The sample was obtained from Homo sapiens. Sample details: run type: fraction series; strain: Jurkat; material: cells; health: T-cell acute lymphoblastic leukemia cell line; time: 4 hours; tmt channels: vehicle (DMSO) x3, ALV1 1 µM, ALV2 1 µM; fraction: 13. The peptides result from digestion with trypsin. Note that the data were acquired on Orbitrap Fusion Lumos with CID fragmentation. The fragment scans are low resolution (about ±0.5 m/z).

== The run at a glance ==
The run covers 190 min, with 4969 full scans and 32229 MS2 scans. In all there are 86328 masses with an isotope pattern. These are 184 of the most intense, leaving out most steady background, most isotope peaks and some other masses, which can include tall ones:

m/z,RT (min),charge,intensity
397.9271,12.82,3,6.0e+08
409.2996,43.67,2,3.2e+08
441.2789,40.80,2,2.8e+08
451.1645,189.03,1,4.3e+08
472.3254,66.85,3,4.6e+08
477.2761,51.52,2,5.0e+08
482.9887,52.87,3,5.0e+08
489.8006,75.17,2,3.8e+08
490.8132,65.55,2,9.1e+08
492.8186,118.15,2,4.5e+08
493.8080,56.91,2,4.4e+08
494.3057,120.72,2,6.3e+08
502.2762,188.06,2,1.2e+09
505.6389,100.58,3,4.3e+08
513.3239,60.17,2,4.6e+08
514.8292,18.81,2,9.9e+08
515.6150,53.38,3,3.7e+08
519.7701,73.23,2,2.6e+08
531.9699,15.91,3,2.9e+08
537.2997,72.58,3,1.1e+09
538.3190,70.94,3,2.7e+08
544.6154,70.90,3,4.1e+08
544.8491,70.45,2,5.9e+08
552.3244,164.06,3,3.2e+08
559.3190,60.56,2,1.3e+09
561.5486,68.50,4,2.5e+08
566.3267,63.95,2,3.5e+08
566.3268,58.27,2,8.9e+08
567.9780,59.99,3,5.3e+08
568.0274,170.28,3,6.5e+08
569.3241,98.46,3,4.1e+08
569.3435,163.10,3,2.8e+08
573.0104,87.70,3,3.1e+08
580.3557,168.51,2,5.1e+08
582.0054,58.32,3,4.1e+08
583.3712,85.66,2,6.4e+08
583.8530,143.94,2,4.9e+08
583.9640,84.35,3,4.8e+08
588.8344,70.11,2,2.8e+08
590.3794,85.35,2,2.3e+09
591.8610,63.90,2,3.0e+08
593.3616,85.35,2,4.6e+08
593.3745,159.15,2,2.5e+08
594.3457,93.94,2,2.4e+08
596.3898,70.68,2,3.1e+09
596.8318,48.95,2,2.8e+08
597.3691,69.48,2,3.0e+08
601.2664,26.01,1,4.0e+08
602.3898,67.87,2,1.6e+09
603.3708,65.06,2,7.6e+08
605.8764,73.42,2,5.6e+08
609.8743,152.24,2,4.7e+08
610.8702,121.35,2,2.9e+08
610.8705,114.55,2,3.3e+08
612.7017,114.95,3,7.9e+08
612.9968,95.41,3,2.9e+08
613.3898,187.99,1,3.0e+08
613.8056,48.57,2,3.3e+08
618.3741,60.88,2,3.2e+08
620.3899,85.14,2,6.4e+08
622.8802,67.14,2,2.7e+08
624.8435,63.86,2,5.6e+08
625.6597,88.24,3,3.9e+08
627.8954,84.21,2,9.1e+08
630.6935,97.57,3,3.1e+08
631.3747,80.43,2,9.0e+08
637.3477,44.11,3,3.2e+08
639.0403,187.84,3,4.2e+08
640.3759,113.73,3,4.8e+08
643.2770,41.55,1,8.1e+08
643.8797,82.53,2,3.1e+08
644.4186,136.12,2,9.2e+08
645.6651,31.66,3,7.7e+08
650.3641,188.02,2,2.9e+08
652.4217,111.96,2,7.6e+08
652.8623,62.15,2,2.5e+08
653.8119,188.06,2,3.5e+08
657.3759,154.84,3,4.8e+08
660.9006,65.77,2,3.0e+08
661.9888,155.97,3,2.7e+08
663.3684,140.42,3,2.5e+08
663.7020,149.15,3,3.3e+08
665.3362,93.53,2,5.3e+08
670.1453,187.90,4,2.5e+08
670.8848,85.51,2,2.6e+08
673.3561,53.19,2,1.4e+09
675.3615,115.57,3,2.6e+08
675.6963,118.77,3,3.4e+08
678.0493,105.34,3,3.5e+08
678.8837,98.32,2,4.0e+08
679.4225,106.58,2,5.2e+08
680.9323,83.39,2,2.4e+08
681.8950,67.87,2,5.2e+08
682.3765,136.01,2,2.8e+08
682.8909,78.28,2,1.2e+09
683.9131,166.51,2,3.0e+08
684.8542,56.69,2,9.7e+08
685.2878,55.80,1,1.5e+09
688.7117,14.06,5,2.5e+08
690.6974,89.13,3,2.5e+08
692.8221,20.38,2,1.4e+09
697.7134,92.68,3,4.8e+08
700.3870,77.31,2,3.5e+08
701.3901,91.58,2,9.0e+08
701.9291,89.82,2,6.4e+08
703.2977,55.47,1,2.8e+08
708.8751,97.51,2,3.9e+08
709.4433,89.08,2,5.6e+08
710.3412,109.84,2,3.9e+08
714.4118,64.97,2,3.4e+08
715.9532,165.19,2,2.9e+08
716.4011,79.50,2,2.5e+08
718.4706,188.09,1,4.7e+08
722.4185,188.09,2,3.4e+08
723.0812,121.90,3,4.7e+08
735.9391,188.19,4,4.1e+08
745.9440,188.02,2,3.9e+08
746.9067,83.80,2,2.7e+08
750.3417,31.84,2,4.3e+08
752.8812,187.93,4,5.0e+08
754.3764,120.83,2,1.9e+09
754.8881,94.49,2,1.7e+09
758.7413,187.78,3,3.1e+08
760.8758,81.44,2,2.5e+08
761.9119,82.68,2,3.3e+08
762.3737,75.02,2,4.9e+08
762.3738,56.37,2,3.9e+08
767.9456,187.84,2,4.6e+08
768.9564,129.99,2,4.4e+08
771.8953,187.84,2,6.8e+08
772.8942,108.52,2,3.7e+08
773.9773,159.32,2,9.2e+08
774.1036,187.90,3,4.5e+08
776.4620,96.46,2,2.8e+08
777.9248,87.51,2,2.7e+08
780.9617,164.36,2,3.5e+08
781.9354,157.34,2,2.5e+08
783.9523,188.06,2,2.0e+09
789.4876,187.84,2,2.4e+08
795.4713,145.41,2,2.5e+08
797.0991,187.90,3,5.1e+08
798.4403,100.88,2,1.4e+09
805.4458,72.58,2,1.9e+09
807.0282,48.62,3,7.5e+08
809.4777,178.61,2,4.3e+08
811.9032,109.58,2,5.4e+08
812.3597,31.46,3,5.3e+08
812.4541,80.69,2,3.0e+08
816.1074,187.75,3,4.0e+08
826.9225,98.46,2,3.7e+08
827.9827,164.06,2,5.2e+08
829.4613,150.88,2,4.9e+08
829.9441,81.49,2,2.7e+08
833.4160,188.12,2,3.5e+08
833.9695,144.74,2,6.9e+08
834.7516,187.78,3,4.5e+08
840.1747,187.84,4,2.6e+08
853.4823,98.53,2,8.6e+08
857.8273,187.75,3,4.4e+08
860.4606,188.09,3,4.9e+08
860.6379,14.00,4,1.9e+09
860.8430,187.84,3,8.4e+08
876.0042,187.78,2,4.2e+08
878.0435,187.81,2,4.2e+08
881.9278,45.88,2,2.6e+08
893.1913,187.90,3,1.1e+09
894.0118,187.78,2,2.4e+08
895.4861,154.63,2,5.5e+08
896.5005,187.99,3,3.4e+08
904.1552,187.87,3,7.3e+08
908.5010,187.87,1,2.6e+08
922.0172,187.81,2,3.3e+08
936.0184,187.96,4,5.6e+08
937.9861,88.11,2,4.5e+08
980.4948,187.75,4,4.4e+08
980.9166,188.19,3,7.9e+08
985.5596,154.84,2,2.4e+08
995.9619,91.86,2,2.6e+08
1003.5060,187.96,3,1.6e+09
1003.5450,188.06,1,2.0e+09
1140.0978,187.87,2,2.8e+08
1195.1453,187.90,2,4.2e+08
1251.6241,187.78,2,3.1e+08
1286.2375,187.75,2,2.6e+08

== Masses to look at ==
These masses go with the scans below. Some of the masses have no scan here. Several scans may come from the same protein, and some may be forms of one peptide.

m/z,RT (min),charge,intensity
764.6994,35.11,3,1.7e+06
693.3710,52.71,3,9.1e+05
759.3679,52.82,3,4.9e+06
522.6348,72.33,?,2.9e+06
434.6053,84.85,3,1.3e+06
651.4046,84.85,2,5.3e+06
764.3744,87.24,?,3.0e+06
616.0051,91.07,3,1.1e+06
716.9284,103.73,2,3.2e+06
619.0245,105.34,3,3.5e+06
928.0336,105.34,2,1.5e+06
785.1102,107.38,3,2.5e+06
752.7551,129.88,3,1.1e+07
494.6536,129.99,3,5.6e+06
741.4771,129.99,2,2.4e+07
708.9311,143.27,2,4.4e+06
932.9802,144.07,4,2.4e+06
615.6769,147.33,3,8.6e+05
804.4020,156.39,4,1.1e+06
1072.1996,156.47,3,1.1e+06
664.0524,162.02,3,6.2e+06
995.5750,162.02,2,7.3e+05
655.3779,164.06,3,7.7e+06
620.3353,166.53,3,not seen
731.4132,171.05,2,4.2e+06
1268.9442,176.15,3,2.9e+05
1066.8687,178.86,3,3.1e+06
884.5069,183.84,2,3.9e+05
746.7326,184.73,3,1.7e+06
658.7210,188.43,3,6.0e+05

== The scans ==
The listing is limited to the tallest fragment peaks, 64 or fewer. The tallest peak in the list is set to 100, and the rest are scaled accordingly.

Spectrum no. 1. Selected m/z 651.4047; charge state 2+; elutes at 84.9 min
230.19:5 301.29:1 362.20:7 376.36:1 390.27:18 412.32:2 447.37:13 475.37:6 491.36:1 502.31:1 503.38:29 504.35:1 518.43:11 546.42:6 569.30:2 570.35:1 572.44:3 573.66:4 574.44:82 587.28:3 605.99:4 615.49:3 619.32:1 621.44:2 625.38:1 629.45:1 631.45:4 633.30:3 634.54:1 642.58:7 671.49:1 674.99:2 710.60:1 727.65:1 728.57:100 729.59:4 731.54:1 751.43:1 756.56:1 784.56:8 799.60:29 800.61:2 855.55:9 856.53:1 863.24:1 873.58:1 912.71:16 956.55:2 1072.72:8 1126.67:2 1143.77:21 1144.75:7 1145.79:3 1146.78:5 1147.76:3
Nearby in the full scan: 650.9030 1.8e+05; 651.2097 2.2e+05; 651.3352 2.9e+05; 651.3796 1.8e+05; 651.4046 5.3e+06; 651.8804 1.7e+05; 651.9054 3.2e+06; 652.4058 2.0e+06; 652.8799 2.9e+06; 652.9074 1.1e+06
Assignments:
362.20  a1
376.36  y1
390.27  b1
447.37  y2
475.37  a2
503.38  b2
504.35  b2 isotope
518.43  y3
546.42  a3
574.44  b3
631.45  y4
642.58  prec-H2O²⁺
671.49  b4
728.57  y5
729.59  y5 isotope
784.56  b5
799.60  y6
800.61  y6 isotope
855.55  b6
856.53  b6 isotope
912.71  y7
Matches:
1. [TMT6plex]-C[Carbamidomethyl]LAPIAAK[TMT6plex], 0.99

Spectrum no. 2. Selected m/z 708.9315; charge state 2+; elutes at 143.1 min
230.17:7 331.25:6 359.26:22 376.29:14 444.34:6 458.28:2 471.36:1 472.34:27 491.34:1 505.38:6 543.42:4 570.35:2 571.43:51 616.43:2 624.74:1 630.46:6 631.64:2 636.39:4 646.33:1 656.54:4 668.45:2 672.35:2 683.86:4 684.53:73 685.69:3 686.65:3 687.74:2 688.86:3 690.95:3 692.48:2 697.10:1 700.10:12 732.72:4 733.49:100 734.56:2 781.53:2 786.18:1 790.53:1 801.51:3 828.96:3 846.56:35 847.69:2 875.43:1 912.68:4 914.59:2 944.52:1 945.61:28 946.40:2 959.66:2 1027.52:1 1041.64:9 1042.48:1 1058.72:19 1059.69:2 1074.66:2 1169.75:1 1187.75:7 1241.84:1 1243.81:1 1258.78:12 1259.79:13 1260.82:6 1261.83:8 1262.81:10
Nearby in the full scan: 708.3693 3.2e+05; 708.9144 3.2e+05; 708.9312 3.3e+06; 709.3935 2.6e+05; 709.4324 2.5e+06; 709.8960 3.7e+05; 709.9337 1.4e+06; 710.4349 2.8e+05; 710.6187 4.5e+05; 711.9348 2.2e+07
Assignments:
331.25  a1
359.26  b1
376.29  y1
444.34  a2
472.34  b2
505.38  y2
543.42  a3
571.43  b3
636.39  y3
656.54  a4
684.53  b4
685.69  b4 isotope
700.10  prec-H2O²⁺
733.49  y4
734.56  y4 isotope
781.53  b5
846.56  y5
847.69  y5 isotope
912.68  b6
945.61  y6
1041.64  b7
1042.48  b7 isotope
1058.72  y7
1059.69  y7 isotope
Matches:
1. [TMT6plex]-EIVLPMEK[TMT6plex], 0.99

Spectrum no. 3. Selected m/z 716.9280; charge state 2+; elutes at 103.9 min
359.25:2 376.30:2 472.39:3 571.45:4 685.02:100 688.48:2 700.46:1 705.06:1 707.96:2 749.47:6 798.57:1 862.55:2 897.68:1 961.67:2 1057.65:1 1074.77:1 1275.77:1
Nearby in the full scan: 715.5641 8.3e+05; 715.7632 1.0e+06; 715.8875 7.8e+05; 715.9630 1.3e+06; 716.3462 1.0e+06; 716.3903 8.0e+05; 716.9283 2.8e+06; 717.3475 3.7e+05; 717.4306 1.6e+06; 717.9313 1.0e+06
Relative to scan 2, this peptide measures about 15.99 Da heavier. Shared peaks include scan 2's b2, b3 and y1. Shifted by that mass: that scan's y4 to 749.47, y5 to 862.55.
Assignments:
376.30  y1
472.39  b2
571.45  b3
707.96  prec-H2O²⁺
749.47  y4
862.55  y5
Matches:
1. [TMT6plex]-EIVLPM[Oxidation]EK[TMT6plex], 0.90

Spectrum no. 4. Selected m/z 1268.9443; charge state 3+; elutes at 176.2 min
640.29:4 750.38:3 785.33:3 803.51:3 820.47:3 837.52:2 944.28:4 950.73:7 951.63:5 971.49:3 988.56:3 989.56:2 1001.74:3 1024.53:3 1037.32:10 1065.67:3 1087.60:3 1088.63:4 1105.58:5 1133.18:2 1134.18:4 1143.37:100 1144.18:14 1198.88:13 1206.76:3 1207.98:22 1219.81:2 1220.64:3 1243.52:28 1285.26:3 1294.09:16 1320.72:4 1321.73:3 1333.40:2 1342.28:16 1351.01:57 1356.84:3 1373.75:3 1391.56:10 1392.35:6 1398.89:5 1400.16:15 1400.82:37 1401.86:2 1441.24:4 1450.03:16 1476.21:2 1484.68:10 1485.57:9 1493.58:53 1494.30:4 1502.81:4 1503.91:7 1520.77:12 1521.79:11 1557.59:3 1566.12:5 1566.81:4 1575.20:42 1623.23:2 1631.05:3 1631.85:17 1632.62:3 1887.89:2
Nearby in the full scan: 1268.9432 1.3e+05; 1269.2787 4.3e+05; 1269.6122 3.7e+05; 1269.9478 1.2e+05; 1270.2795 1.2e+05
Assignments:
640.29  b7-NH3
803.51  b8-NH3
820.47  b8
837.52  y6
944.28  y15²⁺
950.73  y7
988.56  b10-H2O
1001.74  y16²⁺
1024.53  b20²⁺
1037.32  y17²⁺
1065.67  y8
1087.60  b11-H2O
1088.63  b11-NH3
1105.58  b11
1143.37  y19²⁺
1198.88  y20-H2O²⁺
1207.98  y20²⁺
1219.81  b12
1243.52  y21²⁺
1294.09  y22²⁺
1320.72  b13
1321.73  b13 isotope
1351.01  y23²⁺
1373.75  b14-H2O
1391.56  b14 or y24-H2O²⁺
1398.89  y11
1400.16  y24²⁺
1450.03  y25²⁺
1493.58  y26²⁺
1502.81  b15-H2O
1520.77  b15
1521.79  b15 isotope
1575.20  y27²⁺
Matches:
1. NGDGSLLYSVVNTAEPDADEEETHPVDLSSLSSK[TMT6plex], 0.99

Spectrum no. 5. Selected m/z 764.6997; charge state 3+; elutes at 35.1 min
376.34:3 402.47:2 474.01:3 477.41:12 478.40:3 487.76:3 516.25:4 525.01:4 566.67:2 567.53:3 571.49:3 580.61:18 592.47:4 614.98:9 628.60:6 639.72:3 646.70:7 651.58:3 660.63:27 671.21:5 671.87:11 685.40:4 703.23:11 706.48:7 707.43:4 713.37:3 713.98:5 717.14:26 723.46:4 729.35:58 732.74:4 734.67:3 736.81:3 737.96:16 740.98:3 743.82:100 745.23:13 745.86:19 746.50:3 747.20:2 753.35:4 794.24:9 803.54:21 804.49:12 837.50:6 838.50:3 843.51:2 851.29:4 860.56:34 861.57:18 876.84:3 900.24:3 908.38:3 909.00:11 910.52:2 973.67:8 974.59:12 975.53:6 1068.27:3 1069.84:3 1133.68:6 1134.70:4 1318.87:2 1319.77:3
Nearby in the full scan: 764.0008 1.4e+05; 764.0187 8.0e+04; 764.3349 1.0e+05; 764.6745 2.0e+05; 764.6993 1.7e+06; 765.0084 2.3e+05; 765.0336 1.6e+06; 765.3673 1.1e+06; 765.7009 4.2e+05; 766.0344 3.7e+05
Assignments:
376.34  y1
477.41  y2
478.40  y2 isotope
567.53  y8²⁺
580.61  b8²⁺
592.47  y3
660.63  b9²⁺
717.14  b10²⁺
745.23  b11²⁺
794.24  y12²⁺ or b12²⁺
803.54  y5
804.49  y5 isotope
837.50  b5
838.50  b5 isotope
843.51  y6-NH3
860.56  y6
861.57  y6 isotope
973.67  y7
974.59  b6
975.53  b6 isotope
1133.68  y8
1134.70  y8 isotope
1318.87  y10
1319.77  b9
Matches:
1. [TMT6plex]-AM[Oxidation]EEMHGQC[Carbamidomethyl]LGPNDTK[TMT6plex], 0.70
2. [TMT6plex]-AMEEM[Oxidation]HGQC[Carbamidomethyl]LGPNDTK[TMT6plex], 0.30
The doubt is over which residue is modified.

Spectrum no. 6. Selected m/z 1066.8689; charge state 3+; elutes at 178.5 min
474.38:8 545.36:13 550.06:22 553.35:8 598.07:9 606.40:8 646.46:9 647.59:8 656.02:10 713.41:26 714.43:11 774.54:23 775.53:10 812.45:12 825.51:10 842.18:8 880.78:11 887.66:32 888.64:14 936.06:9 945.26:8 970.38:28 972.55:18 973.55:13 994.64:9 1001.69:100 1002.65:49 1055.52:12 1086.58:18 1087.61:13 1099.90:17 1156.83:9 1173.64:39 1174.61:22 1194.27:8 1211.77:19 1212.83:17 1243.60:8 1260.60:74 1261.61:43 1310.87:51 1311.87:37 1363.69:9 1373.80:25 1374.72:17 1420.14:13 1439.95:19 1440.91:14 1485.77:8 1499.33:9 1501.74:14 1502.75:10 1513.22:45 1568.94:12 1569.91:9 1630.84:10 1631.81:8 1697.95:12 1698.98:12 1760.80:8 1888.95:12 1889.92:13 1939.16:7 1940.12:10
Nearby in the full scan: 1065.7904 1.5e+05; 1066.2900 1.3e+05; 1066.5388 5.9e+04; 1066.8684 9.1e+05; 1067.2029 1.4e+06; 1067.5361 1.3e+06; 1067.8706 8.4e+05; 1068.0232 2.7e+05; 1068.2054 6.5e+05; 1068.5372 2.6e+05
Assignments:
474.38  b2
545.36  b3
550.06  b8²⁺
553.35  y4
606.40  b9²⁺
646.46  b4
656.02  b10²⁺
713.41  y5
714.43  y5 isotope
774.54  b5
775.53  b5 isotope
812.45  y6
880.78  y14²⁺
887.66  b6
888.64  b6 isotope
936.06  y15-H2O²⁺
945.26  y15²⁺
970.38  b15²⁺
972.55  y7
973.55  y7 isotope
994.64  y16²⁺
1001.69  b7
1002.65  b7 isotope
1086.58  y8
1087.61  y8 isotope
1099.90  y18²⁺
1156.83  y19²⁺
1173.64  y9
1174.61  y9 isotope
1194.27  b19²⁺
1211.77  b9
1212.83  b9 isotope
1243.60  y10-NH3 or b20²⁺
1260.60  y10
1261.61  y10 isotope
1310.87  b10
1311.87  b10 isotope
1373.80  y11
1374.72  y11 isotope
1420.14  y24²⁺
1439.95  b11
1440.91  b11 isotope
1501.74  y12
1502.75  y12 isotope
1513.22  b24²⁺
1568.94  b12
1569.91  b12 isotope
1630.84  y13
1631.81  y13 isotope
1697.95  b13
1698.98  b13 isotope
1888.95  y15
1889.92  y15 isotope
1939.16  b15
1940.12  b15 isotope
Matches:
1. [TMT6plex]-MLATQLNPLVEEEQLSSNC[Carbamidomethyl]VC[Carbamidomethyl]QIHR, 0.99

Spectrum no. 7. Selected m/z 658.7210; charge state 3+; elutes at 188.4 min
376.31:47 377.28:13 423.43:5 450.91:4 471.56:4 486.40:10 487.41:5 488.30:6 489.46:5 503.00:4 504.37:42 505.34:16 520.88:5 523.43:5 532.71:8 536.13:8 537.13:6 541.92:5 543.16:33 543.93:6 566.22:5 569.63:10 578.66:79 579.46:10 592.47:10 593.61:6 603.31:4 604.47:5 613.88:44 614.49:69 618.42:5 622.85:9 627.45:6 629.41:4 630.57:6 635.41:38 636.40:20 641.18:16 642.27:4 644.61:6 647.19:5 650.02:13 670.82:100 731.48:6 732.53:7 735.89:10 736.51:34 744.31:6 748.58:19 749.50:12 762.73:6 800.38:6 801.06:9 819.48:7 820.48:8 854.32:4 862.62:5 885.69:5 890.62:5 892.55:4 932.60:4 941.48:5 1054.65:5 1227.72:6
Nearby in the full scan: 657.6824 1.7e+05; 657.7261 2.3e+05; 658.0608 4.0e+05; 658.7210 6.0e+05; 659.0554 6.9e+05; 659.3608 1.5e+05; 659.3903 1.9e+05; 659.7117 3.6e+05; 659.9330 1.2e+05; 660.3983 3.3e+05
Assignments:
376.31  y1
377.28  y1 isotope
450.91  b7²⁺
504.37  y2
505.34  y2 isotope
543.16  b9²⁺
569.63  b10-H2O²⁺
578.66  b10²⁺
613.88  b11²⁺
618.42  y3-NH3
627.45  b4
635.41  y3
636.40  y3 isotope
670.82  b12²⁺
735.89  b13²⁺
748.58  y4
749.50  y4 isotope
819.48  y5
890.62  y6
Matches:
1. [TMT6plex]-VGQLSEGAIAAIMQK[TMT6plex], 0.99

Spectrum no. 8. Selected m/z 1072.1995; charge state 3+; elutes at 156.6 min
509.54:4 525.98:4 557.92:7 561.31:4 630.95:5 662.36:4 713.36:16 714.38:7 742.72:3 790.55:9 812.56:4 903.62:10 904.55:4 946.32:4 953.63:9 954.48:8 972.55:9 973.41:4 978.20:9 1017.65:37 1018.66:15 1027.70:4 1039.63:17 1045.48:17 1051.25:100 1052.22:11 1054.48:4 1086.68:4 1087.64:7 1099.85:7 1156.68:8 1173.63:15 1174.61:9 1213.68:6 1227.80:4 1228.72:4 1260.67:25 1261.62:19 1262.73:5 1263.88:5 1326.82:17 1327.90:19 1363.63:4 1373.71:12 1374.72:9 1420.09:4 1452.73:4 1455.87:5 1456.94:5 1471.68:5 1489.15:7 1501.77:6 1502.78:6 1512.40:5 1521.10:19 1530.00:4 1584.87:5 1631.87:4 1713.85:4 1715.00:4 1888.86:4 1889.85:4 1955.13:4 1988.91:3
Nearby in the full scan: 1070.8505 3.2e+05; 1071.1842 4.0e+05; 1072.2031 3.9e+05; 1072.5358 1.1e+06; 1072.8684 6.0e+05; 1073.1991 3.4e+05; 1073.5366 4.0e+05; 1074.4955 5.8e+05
Against scan 6, the neutral mass is about 15.99 Da heavier. The peaks in common include that scan's y9, y10, y11, y12, y15, y18²⁺, y19²⁺ and y24²⁺. Moved by the same mass: that scan's b3 to 561.31, b4 to 662.36, b5 to 790.55, b6 to 903.62, b7 to 1017.65.
Assignments:
561.31  b3
630.95  y10²⁺
662.36  b4
713.36  y5
714.38  y5 isotope
790.55  b5
812.56  y6
903.62  b6
904.55  b6 isotope
972.55  y7
973.41  y7 isotope
978.20  b15²⁺
1017.65  b7
1018.66  b7 isotope
1051.25  y17²⁺
1099.85  y18²⁺
1156.68  y19²⁺
1173.63  y9
1174.61  y9 isotope
1227.80  b9
1260.67  y10
1261.62  y10 isotope
1326.82  b10
1327.90  y22²⁺
1373.71  y11
1374.72  y11 isotope
1420.09  y24²⁺
1455.87  b11
1456.94  b11 isotope
1501.77  y12
1502.78  y12 isotope
1521.10  b24²⁺
1584.87  b12
1713.85  b13
1715.00  b13 isotope
1888.86  y15
1889.85  y15 isotope
1955.13  b15
Matches:
1. [TMT6plex]-M[Oxidation]LATQLNPLVEEEQLSSNC[Carbamidomethyl]VC[Carbamidomethyl]QIHR, 0.99

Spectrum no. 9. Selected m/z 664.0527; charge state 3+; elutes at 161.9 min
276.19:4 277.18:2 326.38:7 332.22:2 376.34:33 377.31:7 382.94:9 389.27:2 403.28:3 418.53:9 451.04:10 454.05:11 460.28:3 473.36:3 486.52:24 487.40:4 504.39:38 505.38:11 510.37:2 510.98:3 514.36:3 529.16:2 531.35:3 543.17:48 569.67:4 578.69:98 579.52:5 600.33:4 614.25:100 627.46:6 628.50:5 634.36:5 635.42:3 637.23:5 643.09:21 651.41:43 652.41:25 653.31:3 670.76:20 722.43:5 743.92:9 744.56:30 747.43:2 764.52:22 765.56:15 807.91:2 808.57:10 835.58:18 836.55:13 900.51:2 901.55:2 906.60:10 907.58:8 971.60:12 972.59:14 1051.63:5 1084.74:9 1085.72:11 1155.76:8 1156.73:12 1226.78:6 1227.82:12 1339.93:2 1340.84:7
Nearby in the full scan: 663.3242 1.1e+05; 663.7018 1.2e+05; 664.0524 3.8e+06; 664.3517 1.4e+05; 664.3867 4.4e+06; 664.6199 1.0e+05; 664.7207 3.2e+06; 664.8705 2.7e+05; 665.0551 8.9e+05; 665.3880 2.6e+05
Against scan 7, the neutral mass is about 16.00 Da heavier. The peaks in common include scan 7's b4, b7²⁺, b9²⁺, b10²⁺, b11²⁺, b12²⁺, y1 and y2. Shifted by that mass, divided by the ion's charge: that scan's b13²⁺ to 743.92, y3 to 651.41, y4 to 764.52, y5 to 835.58, y6 to 906.60.
Assignments:
326.38  y3²⁺
376.34  y1
377.31  y1 isotope
382.94  y4²⁺
418.53  y5²⁺
451.04  b7²⁺
454.05  y6²⁺
486.52  b8²⁺
504.39  y2
505.38  y2 isotope
510.37  y7²⁺
514.36  b3
543.17  b9²⁺
578.69  b10²⁺
614.25  b11²⁺
627.46  b4
634.36  y3-NH3
635.42  y3-NH3 isotope
651.41  y3
670.76  b12²⁺
743.92  b13²⁺
747.43  y4-NH3
764.52  y4
807.91  b14²⁺
835.58  y5
900.51  b7
906.60  y6
971.60  b8
1084.74  b9
1155.76  b10
1226.78  b11
1339.93  b12
Matches:
1. [TMT6plex]-VGQLSEGAIAAIM[Oxidation]QK[TMT6plex], 0.99

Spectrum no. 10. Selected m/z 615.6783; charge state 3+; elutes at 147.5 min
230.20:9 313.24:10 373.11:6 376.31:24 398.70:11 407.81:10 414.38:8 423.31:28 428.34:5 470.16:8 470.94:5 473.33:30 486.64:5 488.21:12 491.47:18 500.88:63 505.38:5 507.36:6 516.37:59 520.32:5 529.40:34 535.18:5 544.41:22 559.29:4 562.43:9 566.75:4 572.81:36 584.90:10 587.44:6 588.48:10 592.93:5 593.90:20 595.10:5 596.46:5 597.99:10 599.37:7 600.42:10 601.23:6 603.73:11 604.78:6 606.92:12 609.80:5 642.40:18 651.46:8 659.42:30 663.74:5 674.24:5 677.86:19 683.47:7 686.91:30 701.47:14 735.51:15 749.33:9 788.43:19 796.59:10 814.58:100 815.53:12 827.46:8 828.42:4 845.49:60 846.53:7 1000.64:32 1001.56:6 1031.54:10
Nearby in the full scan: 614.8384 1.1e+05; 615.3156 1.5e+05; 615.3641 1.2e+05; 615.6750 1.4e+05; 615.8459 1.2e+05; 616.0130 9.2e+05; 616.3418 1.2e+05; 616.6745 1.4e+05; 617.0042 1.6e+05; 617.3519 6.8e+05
Assignments: no assignments
Matches: unidentified

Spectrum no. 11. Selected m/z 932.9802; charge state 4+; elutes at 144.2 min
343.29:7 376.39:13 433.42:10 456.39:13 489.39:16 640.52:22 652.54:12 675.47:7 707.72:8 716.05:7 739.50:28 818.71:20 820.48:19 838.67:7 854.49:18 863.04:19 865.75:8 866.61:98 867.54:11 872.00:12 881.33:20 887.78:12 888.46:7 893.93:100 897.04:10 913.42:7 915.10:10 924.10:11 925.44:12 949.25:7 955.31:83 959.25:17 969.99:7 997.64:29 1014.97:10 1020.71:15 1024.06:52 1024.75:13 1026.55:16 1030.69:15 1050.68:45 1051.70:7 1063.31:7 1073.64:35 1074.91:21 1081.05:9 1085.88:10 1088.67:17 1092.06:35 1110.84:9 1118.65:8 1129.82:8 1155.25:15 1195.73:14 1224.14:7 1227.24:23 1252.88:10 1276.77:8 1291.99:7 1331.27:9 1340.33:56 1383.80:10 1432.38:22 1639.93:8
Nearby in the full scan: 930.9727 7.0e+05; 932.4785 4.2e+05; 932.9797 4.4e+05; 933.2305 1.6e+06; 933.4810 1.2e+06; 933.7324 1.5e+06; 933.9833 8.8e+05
Assignments:
343.29  b1
376.39  y1
456.39  b2
489.39  y2
640.52  b4
652.54  y3
716.05  y18³⁺
739.50  y4
818.71  y21³⁺
838.67  a6
854.49  y5
863.04  y14²⁺
866.61  b6
867.54  b6 isotope
881.33  b24³⁺
893.93  y23³⁺
925.44  y6 or b16-H2O²⁺
955.31  y25³⁺
959.25  b26³⁺
997.64  b27³⁺
1024.06  y17²⁺
1030.69  y27³⁺
1050.68  b8
1051.70  b8 isotope
1073.64  y18²⁺
1081.05  b29³⁺
1088.67  y7
1092.06  y29³⁺
1110.84  b19²⁺
1118.65  b30³⁺
1155.25  y19²⁺
1195.73  b21²⁺
1224.14  b22²⁺
1227.24  y21²⁺
1252.88  b23²⁺
1276.77  b10
1291.99  y22²⁺
1331.27  y23-H2O²⁺
1340.33  y23²⁺
1383.80  y24²⁺
1432.38  y25²⁺
Matches:
1. [TMT6plex]-LLPSPEPSPEGSYVGQHSQGLGGHYADSYLK[TMT6plex], 0.99

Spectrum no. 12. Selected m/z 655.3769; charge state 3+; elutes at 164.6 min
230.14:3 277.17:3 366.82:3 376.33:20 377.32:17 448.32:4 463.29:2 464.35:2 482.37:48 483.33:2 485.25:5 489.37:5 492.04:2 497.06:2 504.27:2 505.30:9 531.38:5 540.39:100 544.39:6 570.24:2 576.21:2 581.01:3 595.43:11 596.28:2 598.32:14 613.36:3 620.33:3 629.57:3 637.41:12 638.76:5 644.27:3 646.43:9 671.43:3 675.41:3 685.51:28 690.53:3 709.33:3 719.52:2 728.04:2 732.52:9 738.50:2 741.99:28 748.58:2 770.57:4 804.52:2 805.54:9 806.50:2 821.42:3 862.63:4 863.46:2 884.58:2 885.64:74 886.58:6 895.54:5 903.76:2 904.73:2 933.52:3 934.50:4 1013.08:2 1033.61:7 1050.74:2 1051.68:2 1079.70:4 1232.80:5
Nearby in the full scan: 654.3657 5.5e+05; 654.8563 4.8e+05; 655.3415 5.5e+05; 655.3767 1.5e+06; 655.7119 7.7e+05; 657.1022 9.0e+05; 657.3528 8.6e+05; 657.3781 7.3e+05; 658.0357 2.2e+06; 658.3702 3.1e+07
Assignments:
366.82  y6²⁺
448.32  y7²⁺
482.37  y4
483.33  y4 isotope
531.38  y9-H2O²⁺
540.39  y9²⁺
544.39  b3
595.43  y5
596.28  y5 isotope
598.32  y10²⁺
685.51  b10²⁺
732.52  y6
741.99  b11²⁺
770.57  b5
885.64  b6
1079.70  y9
1232.80  b9
Matches:
1. [TMT6plex]-VTNILDPSYHIPPLR, 0.99

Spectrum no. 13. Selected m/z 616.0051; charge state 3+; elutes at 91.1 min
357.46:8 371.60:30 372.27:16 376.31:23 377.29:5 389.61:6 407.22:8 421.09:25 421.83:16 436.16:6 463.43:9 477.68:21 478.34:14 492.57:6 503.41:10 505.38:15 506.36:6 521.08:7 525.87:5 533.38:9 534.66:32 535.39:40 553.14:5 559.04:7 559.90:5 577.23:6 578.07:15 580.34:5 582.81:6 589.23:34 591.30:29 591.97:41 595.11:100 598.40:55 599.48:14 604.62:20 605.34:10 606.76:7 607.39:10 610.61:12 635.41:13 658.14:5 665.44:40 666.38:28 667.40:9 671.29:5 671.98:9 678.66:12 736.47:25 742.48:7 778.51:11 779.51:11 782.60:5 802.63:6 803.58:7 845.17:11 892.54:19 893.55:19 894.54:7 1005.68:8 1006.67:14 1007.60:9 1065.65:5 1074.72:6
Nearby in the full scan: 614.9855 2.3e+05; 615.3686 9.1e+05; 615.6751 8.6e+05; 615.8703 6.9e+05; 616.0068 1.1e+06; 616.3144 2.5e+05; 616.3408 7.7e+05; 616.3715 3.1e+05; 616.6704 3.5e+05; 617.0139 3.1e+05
Assignments:
371.60  b4²⁺
376.31  y1
477.68  b6²⁺
503.41  y6²⁺
505.38  y2
506.36  y2 isotope
525.87  b7-H2O²⁺
534.66  b7²⁺
553.14  y7²⁺
591.30  b8²⁺
605.34  b3
665.44  y3
742.48  b4
778.51  y4
892.54  y5
1005.68  y6
Matches:
1. [TMT6plex]-M[Oxidation]LN[Deamidated]HVLNIC[Carbamidomethyl]EK[TMT6plex], 0.95

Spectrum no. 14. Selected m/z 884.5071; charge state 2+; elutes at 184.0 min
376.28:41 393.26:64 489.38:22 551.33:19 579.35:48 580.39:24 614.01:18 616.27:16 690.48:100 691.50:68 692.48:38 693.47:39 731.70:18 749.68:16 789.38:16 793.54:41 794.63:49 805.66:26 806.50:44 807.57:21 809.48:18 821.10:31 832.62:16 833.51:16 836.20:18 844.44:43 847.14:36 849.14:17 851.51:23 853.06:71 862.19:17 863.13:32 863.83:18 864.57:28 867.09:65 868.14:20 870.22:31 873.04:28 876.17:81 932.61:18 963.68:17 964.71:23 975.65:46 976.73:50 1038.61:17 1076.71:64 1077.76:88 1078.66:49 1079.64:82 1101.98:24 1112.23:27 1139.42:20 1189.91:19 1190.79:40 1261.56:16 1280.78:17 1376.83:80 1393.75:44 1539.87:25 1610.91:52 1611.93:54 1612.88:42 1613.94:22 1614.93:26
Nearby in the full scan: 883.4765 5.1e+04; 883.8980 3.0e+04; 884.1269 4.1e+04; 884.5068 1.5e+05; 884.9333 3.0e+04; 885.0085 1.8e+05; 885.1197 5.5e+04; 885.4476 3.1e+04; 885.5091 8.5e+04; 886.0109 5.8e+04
Assignments:
376.28  y1
393.26  b1
489.38  y2
551.33  a2
579.35  b2
580.39  b2 isotope
690.48  y4
793.54  b4
805.66  y5
963.68  b6
975.65  y7
1076.71  y8
1189.91  y9
Matches:
1. [TMT6plex]-YWITGLDSNLK[TMT6plex], 0.99

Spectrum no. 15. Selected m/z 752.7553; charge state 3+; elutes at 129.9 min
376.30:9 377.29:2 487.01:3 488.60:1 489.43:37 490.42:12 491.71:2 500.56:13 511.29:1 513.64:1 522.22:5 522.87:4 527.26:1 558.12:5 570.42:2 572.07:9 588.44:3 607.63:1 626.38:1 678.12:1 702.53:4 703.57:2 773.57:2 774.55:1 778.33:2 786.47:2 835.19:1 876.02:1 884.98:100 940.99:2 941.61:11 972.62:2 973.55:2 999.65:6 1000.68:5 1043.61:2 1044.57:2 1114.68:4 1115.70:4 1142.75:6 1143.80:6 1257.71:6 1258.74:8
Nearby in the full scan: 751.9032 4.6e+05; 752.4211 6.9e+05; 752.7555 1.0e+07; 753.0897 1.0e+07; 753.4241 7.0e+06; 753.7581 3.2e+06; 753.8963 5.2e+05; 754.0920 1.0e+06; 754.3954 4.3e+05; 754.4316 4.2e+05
Assignments:
376.30  y1
377.29  y1 isotope
489.43  y2
490.42  y2 isotope
500.56  y7²⁺
558.12  y8²⁺
572.07  b9²⁺
588.44  y3
702.53  y4
703.57  y4 isotope
773.57  y5
786.47  b5
972.62  b7
999.65  y7
1043.61  b8
1044.57  b8 isotope
1114.68  y8
1142.75  b9
1257.71  b10
Matches:
1. [TMT6plex]-VLQSEGEAVDPEANVIK[TMT6plex], 0.99

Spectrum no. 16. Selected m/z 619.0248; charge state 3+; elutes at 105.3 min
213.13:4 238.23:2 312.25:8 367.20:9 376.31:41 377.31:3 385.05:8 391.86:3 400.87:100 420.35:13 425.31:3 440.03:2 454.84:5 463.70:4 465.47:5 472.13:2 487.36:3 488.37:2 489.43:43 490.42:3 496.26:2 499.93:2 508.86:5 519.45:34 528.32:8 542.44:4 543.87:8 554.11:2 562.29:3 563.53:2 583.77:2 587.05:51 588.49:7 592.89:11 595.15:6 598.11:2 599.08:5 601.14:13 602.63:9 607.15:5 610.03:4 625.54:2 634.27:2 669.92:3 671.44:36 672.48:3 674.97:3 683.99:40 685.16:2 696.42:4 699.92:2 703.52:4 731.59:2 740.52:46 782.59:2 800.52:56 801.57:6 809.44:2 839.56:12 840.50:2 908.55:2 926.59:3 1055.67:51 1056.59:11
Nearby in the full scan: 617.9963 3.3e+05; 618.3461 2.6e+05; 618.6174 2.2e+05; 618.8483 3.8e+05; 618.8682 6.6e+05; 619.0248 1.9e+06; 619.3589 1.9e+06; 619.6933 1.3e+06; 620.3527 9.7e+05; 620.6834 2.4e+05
Assignments:
376.31  y1
377.31  y1 isotope
385.05  b5²⁺
400.87  y5²⁺
420.35  b6²⁺
454.84  b7-H2O²⁺
465.47  y6²⁺
489.43  y2
490.42  y2 isotope
508.86  y7²⁺
519.45  b8-H2O²⁺
528.32  b8²⁺
542.44  b3
588.49  y3
592.89  y9²⁺
671.44  b4
672.48  b4 isotope
674.97  b11-H2O²⁺
683.99  b11²⁺
703.52  y4
740.52  b12²⁺
800.52  y5
801.57  y5 isotope
839.56  b6
840.50  b6 isotope
926.59  b7
1055.67  b8
1056.59  b8 isotope
Matches:
1. [TMT6plex]-QLAEPASEPDVLK[TMT6plex], 0.99

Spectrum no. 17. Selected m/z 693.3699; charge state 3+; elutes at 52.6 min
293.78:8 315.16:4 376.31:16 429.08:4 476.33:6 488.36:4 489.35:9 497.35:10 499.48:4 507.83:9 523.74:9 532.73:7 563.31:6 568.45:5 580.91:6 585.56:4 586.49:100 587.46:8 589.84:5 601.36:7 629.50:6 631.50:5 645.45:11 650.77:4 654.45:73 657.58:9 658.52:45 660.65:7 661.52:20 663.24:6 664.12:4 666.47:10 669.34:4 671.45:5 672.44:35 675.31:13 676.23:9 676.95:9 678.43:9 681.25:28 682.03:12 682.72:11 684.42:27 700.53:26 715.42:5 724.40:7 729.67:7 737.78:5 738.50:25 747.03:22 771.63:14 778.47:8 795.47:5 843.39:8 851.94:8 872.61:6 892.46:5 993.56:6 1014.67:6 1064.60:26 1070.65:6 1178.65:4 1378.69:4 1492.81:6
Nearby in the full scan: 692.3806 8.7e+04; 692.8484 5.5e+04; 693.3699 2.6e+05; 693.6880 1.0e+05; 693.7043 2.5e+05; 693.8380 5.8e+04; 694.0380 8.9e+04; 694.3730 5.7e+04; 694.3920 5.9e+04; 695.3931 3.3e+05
Assignments:
293.78  y3²⁺
376.31  y1
476.33  b2
488.36  b7-H2O²⁺
489.35  y2
497.35  b7²⁺
507.83  y7²⁺
523.74  b8-H2O²⁺
563.31  b3
568.45  y3-H2O
580.91  b9-H2O²⁺
586.49  y3
587.46  y3 isotope
589.84  b9²⁺
645.45  b10-H2O²⁺
654.45  b10²⁺
700.53  y4
747.03  b12²⁺
771.63  y5
778.47  b5
795.47  b13²⁺
851.94  b14²⁺ or y14²⁺
892.46  b6
993.56  b7
1014.67  y7
1064.60  b8
1178.65  b9
1378.69  b11
1492.81  b12
Matches:
1. [TMT6plex]-M[Oxidation]VSSQNTANEANPLK[TMT6plex], 0.99

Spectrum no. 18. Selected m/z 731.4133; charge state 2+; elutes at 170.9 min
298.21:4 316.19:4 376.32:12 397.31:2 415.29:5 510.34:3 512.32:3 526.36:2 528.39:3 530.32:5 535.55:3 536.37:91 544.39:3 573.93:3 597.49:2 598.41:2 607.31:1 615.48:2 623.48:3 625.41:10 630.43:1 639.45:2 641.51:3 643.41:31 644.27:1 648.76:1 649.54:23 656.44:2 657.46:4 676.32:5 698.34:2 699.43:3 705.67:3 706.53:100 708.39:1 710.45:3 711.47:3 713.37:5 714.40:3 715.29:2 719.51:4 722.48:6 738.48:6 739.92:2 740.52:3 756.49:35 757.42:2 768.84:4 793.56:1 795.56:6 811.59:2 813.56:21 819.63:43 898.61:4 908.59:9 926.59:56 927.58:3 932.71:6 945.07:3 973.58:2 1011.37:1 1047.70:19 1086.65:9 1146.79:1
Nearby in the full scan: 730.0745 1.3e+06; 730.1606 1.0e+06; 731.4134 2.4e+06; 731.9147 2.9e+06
Assignments:
298.21  b3-H2O
316.19  b3
376.32  y1
397.31  b4-H2O
415.29  b4
512.32  b5-H2O
530.32  b5
536.37  y2
573.93  y8²⁺
625.41  b6-H2O
643.41  b6
644.27  b6 isotope
649.54  y3
706.53  y4
722.48  prec-H2O²⁺
738.48  b7-H2O
756.49  b7
757.42  b7 isotope
795.56  b8-H2O
813.56  b8
819.63  y5
898.61  a9
908.59  b9-H2O
926.59  b9
927.58  b9 isotope
932.71  y6
1047.70  y7
1086.65  b10
Matches:
1. DSLVDIIGIC[Carbamidomethyl]K[TMT6plex], 0.99

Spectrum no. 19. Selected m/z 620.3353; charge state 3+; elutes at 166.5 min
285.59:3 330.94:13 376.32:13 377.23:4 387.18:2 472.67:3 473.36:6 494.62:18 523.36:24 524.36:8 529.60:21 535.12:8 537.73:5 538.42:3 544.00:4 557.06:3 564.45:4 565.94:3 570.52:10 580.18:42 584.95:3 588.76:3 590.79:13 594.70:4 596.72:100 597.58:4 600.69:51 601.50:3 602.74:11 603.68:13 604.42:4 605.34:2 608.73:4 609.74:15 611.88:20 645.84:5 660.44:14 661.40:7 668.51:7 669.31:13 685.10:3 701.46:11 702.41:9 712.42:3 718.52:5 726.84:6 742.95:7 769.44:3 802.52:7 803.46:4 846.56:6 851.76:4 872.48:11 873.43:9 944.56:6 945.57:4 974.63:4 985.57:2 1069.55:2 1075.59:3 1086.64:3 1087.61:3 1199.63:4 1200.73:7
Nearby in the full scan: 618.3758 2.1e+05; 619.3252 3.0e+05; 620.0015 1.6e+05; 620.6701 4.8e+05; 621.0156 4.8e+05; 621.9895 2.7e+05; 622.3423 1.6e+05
Assignments:
330.94  y3²⁺
376.32  y1
494.62  y6²⁺
523.36  y2
524.36  y2 isotope
580.18  y8²⁺
600.69  b8²⁺
660.44  y3
661.40  y3 isotope
669.31  b9²⁺
872.48  b5
985.57  b6
1086.64  b7
1199.63  b8
Matches:
1. [TMT6plex]-FC[Carbamidomethyl]YGDITIHFK[TMT6plex], 0.99

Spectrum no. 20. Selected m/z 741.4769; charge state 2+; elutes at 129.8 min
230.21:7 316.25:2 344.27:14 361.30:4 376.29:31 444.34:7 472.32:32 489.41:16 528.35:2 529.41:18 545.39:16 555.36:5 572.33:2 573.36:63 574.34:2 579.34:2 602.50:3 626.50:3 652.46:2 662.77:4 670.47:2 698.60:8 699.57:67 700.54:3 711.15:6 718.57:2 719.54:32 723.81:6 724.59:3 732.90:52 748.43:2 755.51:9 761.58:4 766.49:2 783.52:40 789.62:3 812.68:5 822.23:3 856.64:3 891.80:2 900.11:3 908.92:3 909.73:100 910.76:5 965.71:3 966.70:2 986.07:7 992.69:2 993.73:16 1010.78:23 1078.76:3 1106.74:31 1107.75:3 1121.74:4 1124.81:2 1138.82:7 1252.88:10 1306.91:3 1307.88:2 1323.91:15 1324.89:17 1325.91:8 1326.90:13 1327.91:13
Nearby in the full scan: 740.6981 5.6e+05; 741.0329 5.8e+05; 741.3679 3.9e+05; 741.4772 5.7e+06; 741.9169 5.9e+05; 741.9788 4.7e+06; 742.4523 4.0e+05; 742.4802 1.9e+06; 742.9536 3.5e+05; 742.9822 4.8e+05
Assignments:
316.25  a1
344.27  b1
376.29  y1
444.34  a2
472.32  b2
489.41  y2
545.39  a3
555.36  b3-H2O
573.36  b3
574.34  b3 isotope
602.50  y3
652.46  b4-H2O
670.47  b4
699.57  y4
700.54  y4 isotope
732.90  prec-H2O²⁺
755.51  a5
766.49  b5-NH3
783.52  b5
812.68  y5
909.73  y6
910.76  y6 isotope
965.71  a7
992.69  y7-H2O
993.73  b7 or y7-NH3
1010.78  y7
1078.76  a8
1106.74  b8
1107.75  b8 isotope
1121.74  y8-NH3
1138.82  y8
Matches:
1. [TMT6plex]-NQTPLPLIK[TMT6plex], 0.99

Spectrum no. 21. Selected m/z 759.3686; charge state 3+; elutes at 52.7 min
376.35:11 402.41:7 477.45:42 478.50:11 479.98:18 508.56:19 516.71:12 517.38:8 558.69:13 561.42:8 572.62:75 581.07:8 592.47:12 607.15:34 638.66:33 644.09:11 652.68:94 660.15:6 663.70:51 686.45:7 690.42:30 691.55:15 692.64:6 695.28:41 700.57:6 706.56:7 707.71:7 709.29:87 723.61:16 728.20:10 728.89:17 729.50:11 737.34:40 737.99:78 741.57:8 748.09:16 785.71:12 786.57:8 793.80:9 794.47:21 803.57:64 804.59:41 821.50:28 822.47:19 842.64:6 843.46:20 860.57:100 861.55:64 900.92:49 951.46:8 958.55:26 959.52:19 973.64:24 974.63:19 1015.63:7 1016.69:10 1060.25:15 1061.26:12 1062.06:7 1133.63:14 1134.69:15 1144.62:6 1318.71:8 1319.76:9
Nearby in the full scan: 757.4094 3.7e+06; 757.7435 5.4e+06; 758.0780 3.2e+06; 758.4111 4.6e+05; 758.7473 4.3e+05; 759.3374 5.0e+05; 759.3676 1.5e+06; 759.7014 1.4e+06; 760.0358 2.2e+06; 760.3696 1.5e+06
Assignments:
376.35  y1
402.41  y5²⁺
477.45  y2
478.50  y2 isotope
479.98  b6²⁺
508.56  b7²⁺
561.42  b3
572.62  b8²⁺
592.47  y3
652.68  b9²⁺
660.15  y10²⁺
690.42  b4
691.55  b4 isotope
706.56  y4
709.29  b10²⁺
737.34  b11²⁺
793.80  y12²⁺
803.57  y5
804.59  y5 isotope
821.50  b5
822.47  b5 isotope
842.64  y6-H2O
860.57  y6
861.55  y6 isotope
958.55  b6
959.52  b6 isotope
973.64  y7
974.63  y7 isotope
1015.63  b7
1133.63  y8
1318.71  y10
Matches:
1. [TMT6plex]-AMEEMHGQC[Carbamidomethyl]LGPNDTK[TMT6plex], 0.99

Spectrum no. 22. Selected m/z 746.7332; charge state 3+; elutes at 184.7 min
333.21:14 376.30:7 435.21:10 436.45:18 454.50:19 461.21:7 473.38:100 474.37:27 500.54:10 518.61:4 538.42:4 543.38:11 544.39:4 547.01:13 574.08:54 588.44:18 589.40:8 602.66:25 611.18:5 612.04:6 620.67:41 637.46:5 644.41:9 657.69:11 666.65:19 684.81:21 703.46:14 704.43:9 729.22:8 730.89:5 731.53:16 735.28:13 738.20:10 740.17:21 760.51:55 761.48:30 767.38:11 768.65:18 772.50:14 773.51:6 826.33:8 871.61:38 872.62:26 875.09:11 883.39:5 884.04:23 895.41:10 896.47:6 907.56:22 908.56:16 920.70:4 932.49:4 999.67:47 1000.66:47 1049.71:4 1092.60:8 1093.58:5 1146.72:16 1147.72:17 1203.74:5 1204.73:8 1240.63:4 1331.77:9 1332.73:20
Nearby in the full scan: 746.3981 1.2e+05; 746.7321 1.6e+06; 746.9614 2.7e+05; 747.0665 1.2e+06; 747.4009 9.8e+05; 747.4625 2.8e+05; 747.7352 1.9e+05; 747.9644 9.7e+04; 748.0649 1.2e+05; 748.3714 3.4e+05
Assignments:
376.30  y1
436.45  b6²⁺
454.50  y6²⁺
473.38  y2
474.37  y2 isotope
500.54  b7²⁺
543.38  b3
544.39  b3 isotope
547.01  y8²⁺
574.08  b8²⁺
588.44  y3
589.40  y3 isotope
602.66  b9²⁺
620.67  y9²⁺
666.65  b10²⁺
684.81  y10²⁺
703.46  y4
730.89  b11-H2O²⁺
740.17  b11²⁺
760.51  y5
761.48  y5 isotope
768.65  b12²⁺
772.50  b5
773.51  b5 isotope
871.61  b6
872.62  b6 isotope
883.39  b14²⁺
907.56  y6
908.56  y6 isotope
999.67  b7
1092.60  y8
1093.58  y8 isotope
1146.72  b8
1203.74  b9
1331.77  b10
Matches:
1. [TMT6plex]-SLLNDVQFGQFGDDPK[TMT6plex], 0.99

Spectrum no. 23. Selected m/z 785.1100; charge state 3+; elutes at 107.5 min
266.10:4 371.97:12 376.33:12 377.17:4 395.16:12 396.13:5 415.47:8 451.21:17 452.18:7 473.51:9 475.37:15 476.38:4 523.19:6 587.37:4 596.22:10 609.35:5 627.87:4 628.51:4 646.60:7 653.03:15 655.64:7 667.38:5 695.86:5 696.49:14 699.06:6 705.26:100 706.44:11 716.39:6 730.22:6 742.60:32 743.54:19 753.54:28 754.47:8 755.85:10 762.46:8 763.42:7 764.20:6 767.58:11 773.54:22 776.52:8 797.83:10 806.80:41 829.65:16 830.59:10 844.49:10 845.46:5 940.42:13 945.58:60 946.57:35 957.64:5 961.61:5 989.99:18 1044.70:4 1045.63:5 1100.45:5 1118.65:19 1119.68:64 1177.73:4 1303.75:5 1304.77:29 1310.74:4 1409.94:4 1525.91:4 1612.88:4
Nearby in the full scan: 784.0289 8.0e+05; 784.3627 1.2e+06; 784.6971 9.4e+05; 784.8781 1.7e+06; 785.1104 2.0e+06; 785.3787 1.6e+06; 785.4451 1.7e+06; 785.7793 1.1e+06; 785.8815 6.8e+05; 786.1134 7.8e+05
Assignments:
371.97  y5²⁺
376.33  y1
377.17  y1 isotope
415.47  y6²⁺
473.51  b8²⁺
475.37  y2
476.38  y2 isotope
587.37  b5
627.87  y10²⁺
646.60  b12-H2O²⁺
655.64  b12²⁺
699.06  b13²⁺
705.26  y12²⁺
716.39  b6
742.60  y5
743.54  y5 isotope
755.85  y13²⁺
806.80  b15²⁺
829.65  y6
830.59  y6 isotope
844.49  b7
845.46  b7 isotope
940.42  b18²⁺
945.58  b8
946.57  b8 isotope
957.64  y7
989.99  b19²⁺
1044.70  y8
Matches:
1. [TMT6plex]-ASAGAEQTPGPLSQSPGLVK[TMT6plex], 0.99

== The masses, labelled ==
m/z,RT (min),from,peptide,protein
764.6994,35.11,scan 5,[TMT6plex]-AM[Oxidation]EEMHGQC[Carbamidomethyl]LGPNDTK[TMT6plex] (site uncertain),RBM45
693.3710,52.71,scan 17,[TMT6plex]-M[Oxidation]VSSQNTANEANPLK[TMT6plex],TAF9B
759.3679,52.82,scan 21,[TMT6plex]-AMEEMHGQC[Carbamidomethyl]LGPNDTK[TMT6plex],RBM45
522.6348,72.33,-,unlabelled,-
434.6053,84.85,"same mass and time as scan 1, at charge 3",[TMT6plex]-C[Carbamidomethyl]LAPIAAK[TMT6plex],MGA
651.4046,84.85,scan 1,[TMT6plex]-C[Carbamidomethyl]LAPIAAK[TMT6plex],MGA
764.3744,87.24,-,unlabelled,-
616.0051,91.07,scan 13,[TMT6plex]-M[Oxidation]LN[Deamidated]HVLNIC[Carbamidomethyl]EK[TMT6plex],NAA50
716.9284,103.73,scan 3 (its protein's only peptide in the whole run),[TMT6plex]-EIVLPM[Oxidation]EK[TMT6plex],RABEP2 (rests on one peptide)
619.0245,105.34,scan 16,[TMT6plex]-QLAEPASEPDVLK[TMT6plex],MGA
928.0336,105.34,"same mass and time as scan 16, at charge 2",[TMT6plex]-QLAEPASEPDVLK[TMT6plex],MGA
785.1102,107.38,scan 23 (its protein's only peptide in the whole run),[TMT6plex]-ASAGAEQTPGPLSQSPGLVK[TMT6plex],NSD1 (rests on one peptide)
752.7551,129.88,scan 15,[TMT6plex]-VLQSEGEAVDPEANVIK[TMT6plex],MGA
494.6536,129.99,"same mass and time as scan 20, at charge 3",[TMT6plex]-NQTPLPLIK[TMT6plex],TAF9B (or a close relative)
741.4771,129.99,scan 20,[TMT6plex]-NQTPLPLIK[TMT6plex],TAF9B (or a close relative)
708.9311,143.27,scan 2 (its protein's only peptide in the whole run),[TMT6plex]-EIVLPMEK[TMT6plex],RABEP2 (rests on one peptide)
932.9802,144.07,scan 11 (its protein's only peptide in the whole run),[TMT6plex]-LLPSPEPSPEGSYVGQHSQGLGGHYADSYLK[TMT6plex],RAVER1 (rests on one peptide)
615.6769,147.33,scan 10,unlabelled,-
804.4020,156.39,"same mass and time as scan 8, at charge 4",[TMT6plex]-M[Oxidation]LATQLNPLVEEEQLSSNC[Carbamidomethyl]VC[Carbamidomethyl]QIHR,RPA1
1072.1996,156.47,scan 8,[TMT6plex]-M[Oxidation]LATQLNPLVEEEQLSSNC[Carbamidomethyl]VC[Carbamidomethyl]QIHR,RPA1
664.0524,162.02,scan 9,[TMT6plex]-VGQLSEGAIAAIM[Oxidation]QK[TMT6plex],RPA1
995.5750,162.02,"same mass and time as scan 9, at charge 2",[TMT6plex]-VGQLSEGAIAAIM[Oxidation]QK[TMT6plex],RPA1
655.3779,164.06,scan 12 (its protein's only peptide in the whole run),[TMT6plex]-VTNILDPSYHIPPLR,TM7SF3 (rests on one peptide)
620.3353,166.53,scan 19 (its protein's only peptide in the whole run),[TMT6plex]-FC[Carbamidomethyl]YGDITIHFK[TMT6plex],PDZD8 (rests on one peptide)
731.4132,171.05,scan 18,DSLVDIIGIC[Carbamidomethyl]K[TMT6plex],RPA1
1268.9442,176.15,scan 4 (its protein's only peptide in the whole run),NGDGSLLYSVVNTAEPDADEEETHPVDLSSLSSK[TMT6plex],BRD9 (rests on one peptide)
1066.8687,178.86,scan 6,[TMT6plex]-MLATQLNPLVEEEQLSSNC[Carbamidomethyl]VC[Carbamidomethyl]QIHR,RPA1
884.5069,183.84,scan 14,[TMT6plex]-YWITGLDSNLK[TMT6plex],MGA
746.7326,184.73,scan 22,[TMT6plex]-SLLNDVQFGQFGDDPK[TMT6plex],CCNK
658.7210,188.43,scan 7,[TMT6plex]-VGQLSEGAIAAIMQK[TMT6plex],RPA1

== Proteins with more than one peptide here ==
- Scans 1, 14, 15 and 16: 4 peptides of MAX gene-associated protein (MGA, Q8IWI9). These scans cover residues 110-120, 1993-2009, 2915-2927 and 3013-3020 of its 3065 residues.
- Scans 6, 7, 8, 9 and 18: 3 peptides of Replication protein A 70 kDa DNA-binding subunit (RPA1, P27694). These scans cover residues 2-16, 57-81 and 314-324 of its 616 residues.
- Scans 17 and 20: 2 peptides of Transcription initiation factor TFIID subunit 9B (TAF9B, Q9HBM6). These scans cover residues 100-108 and 225-239 of its 251 residues. 1 of the peptides could also come from a close relative.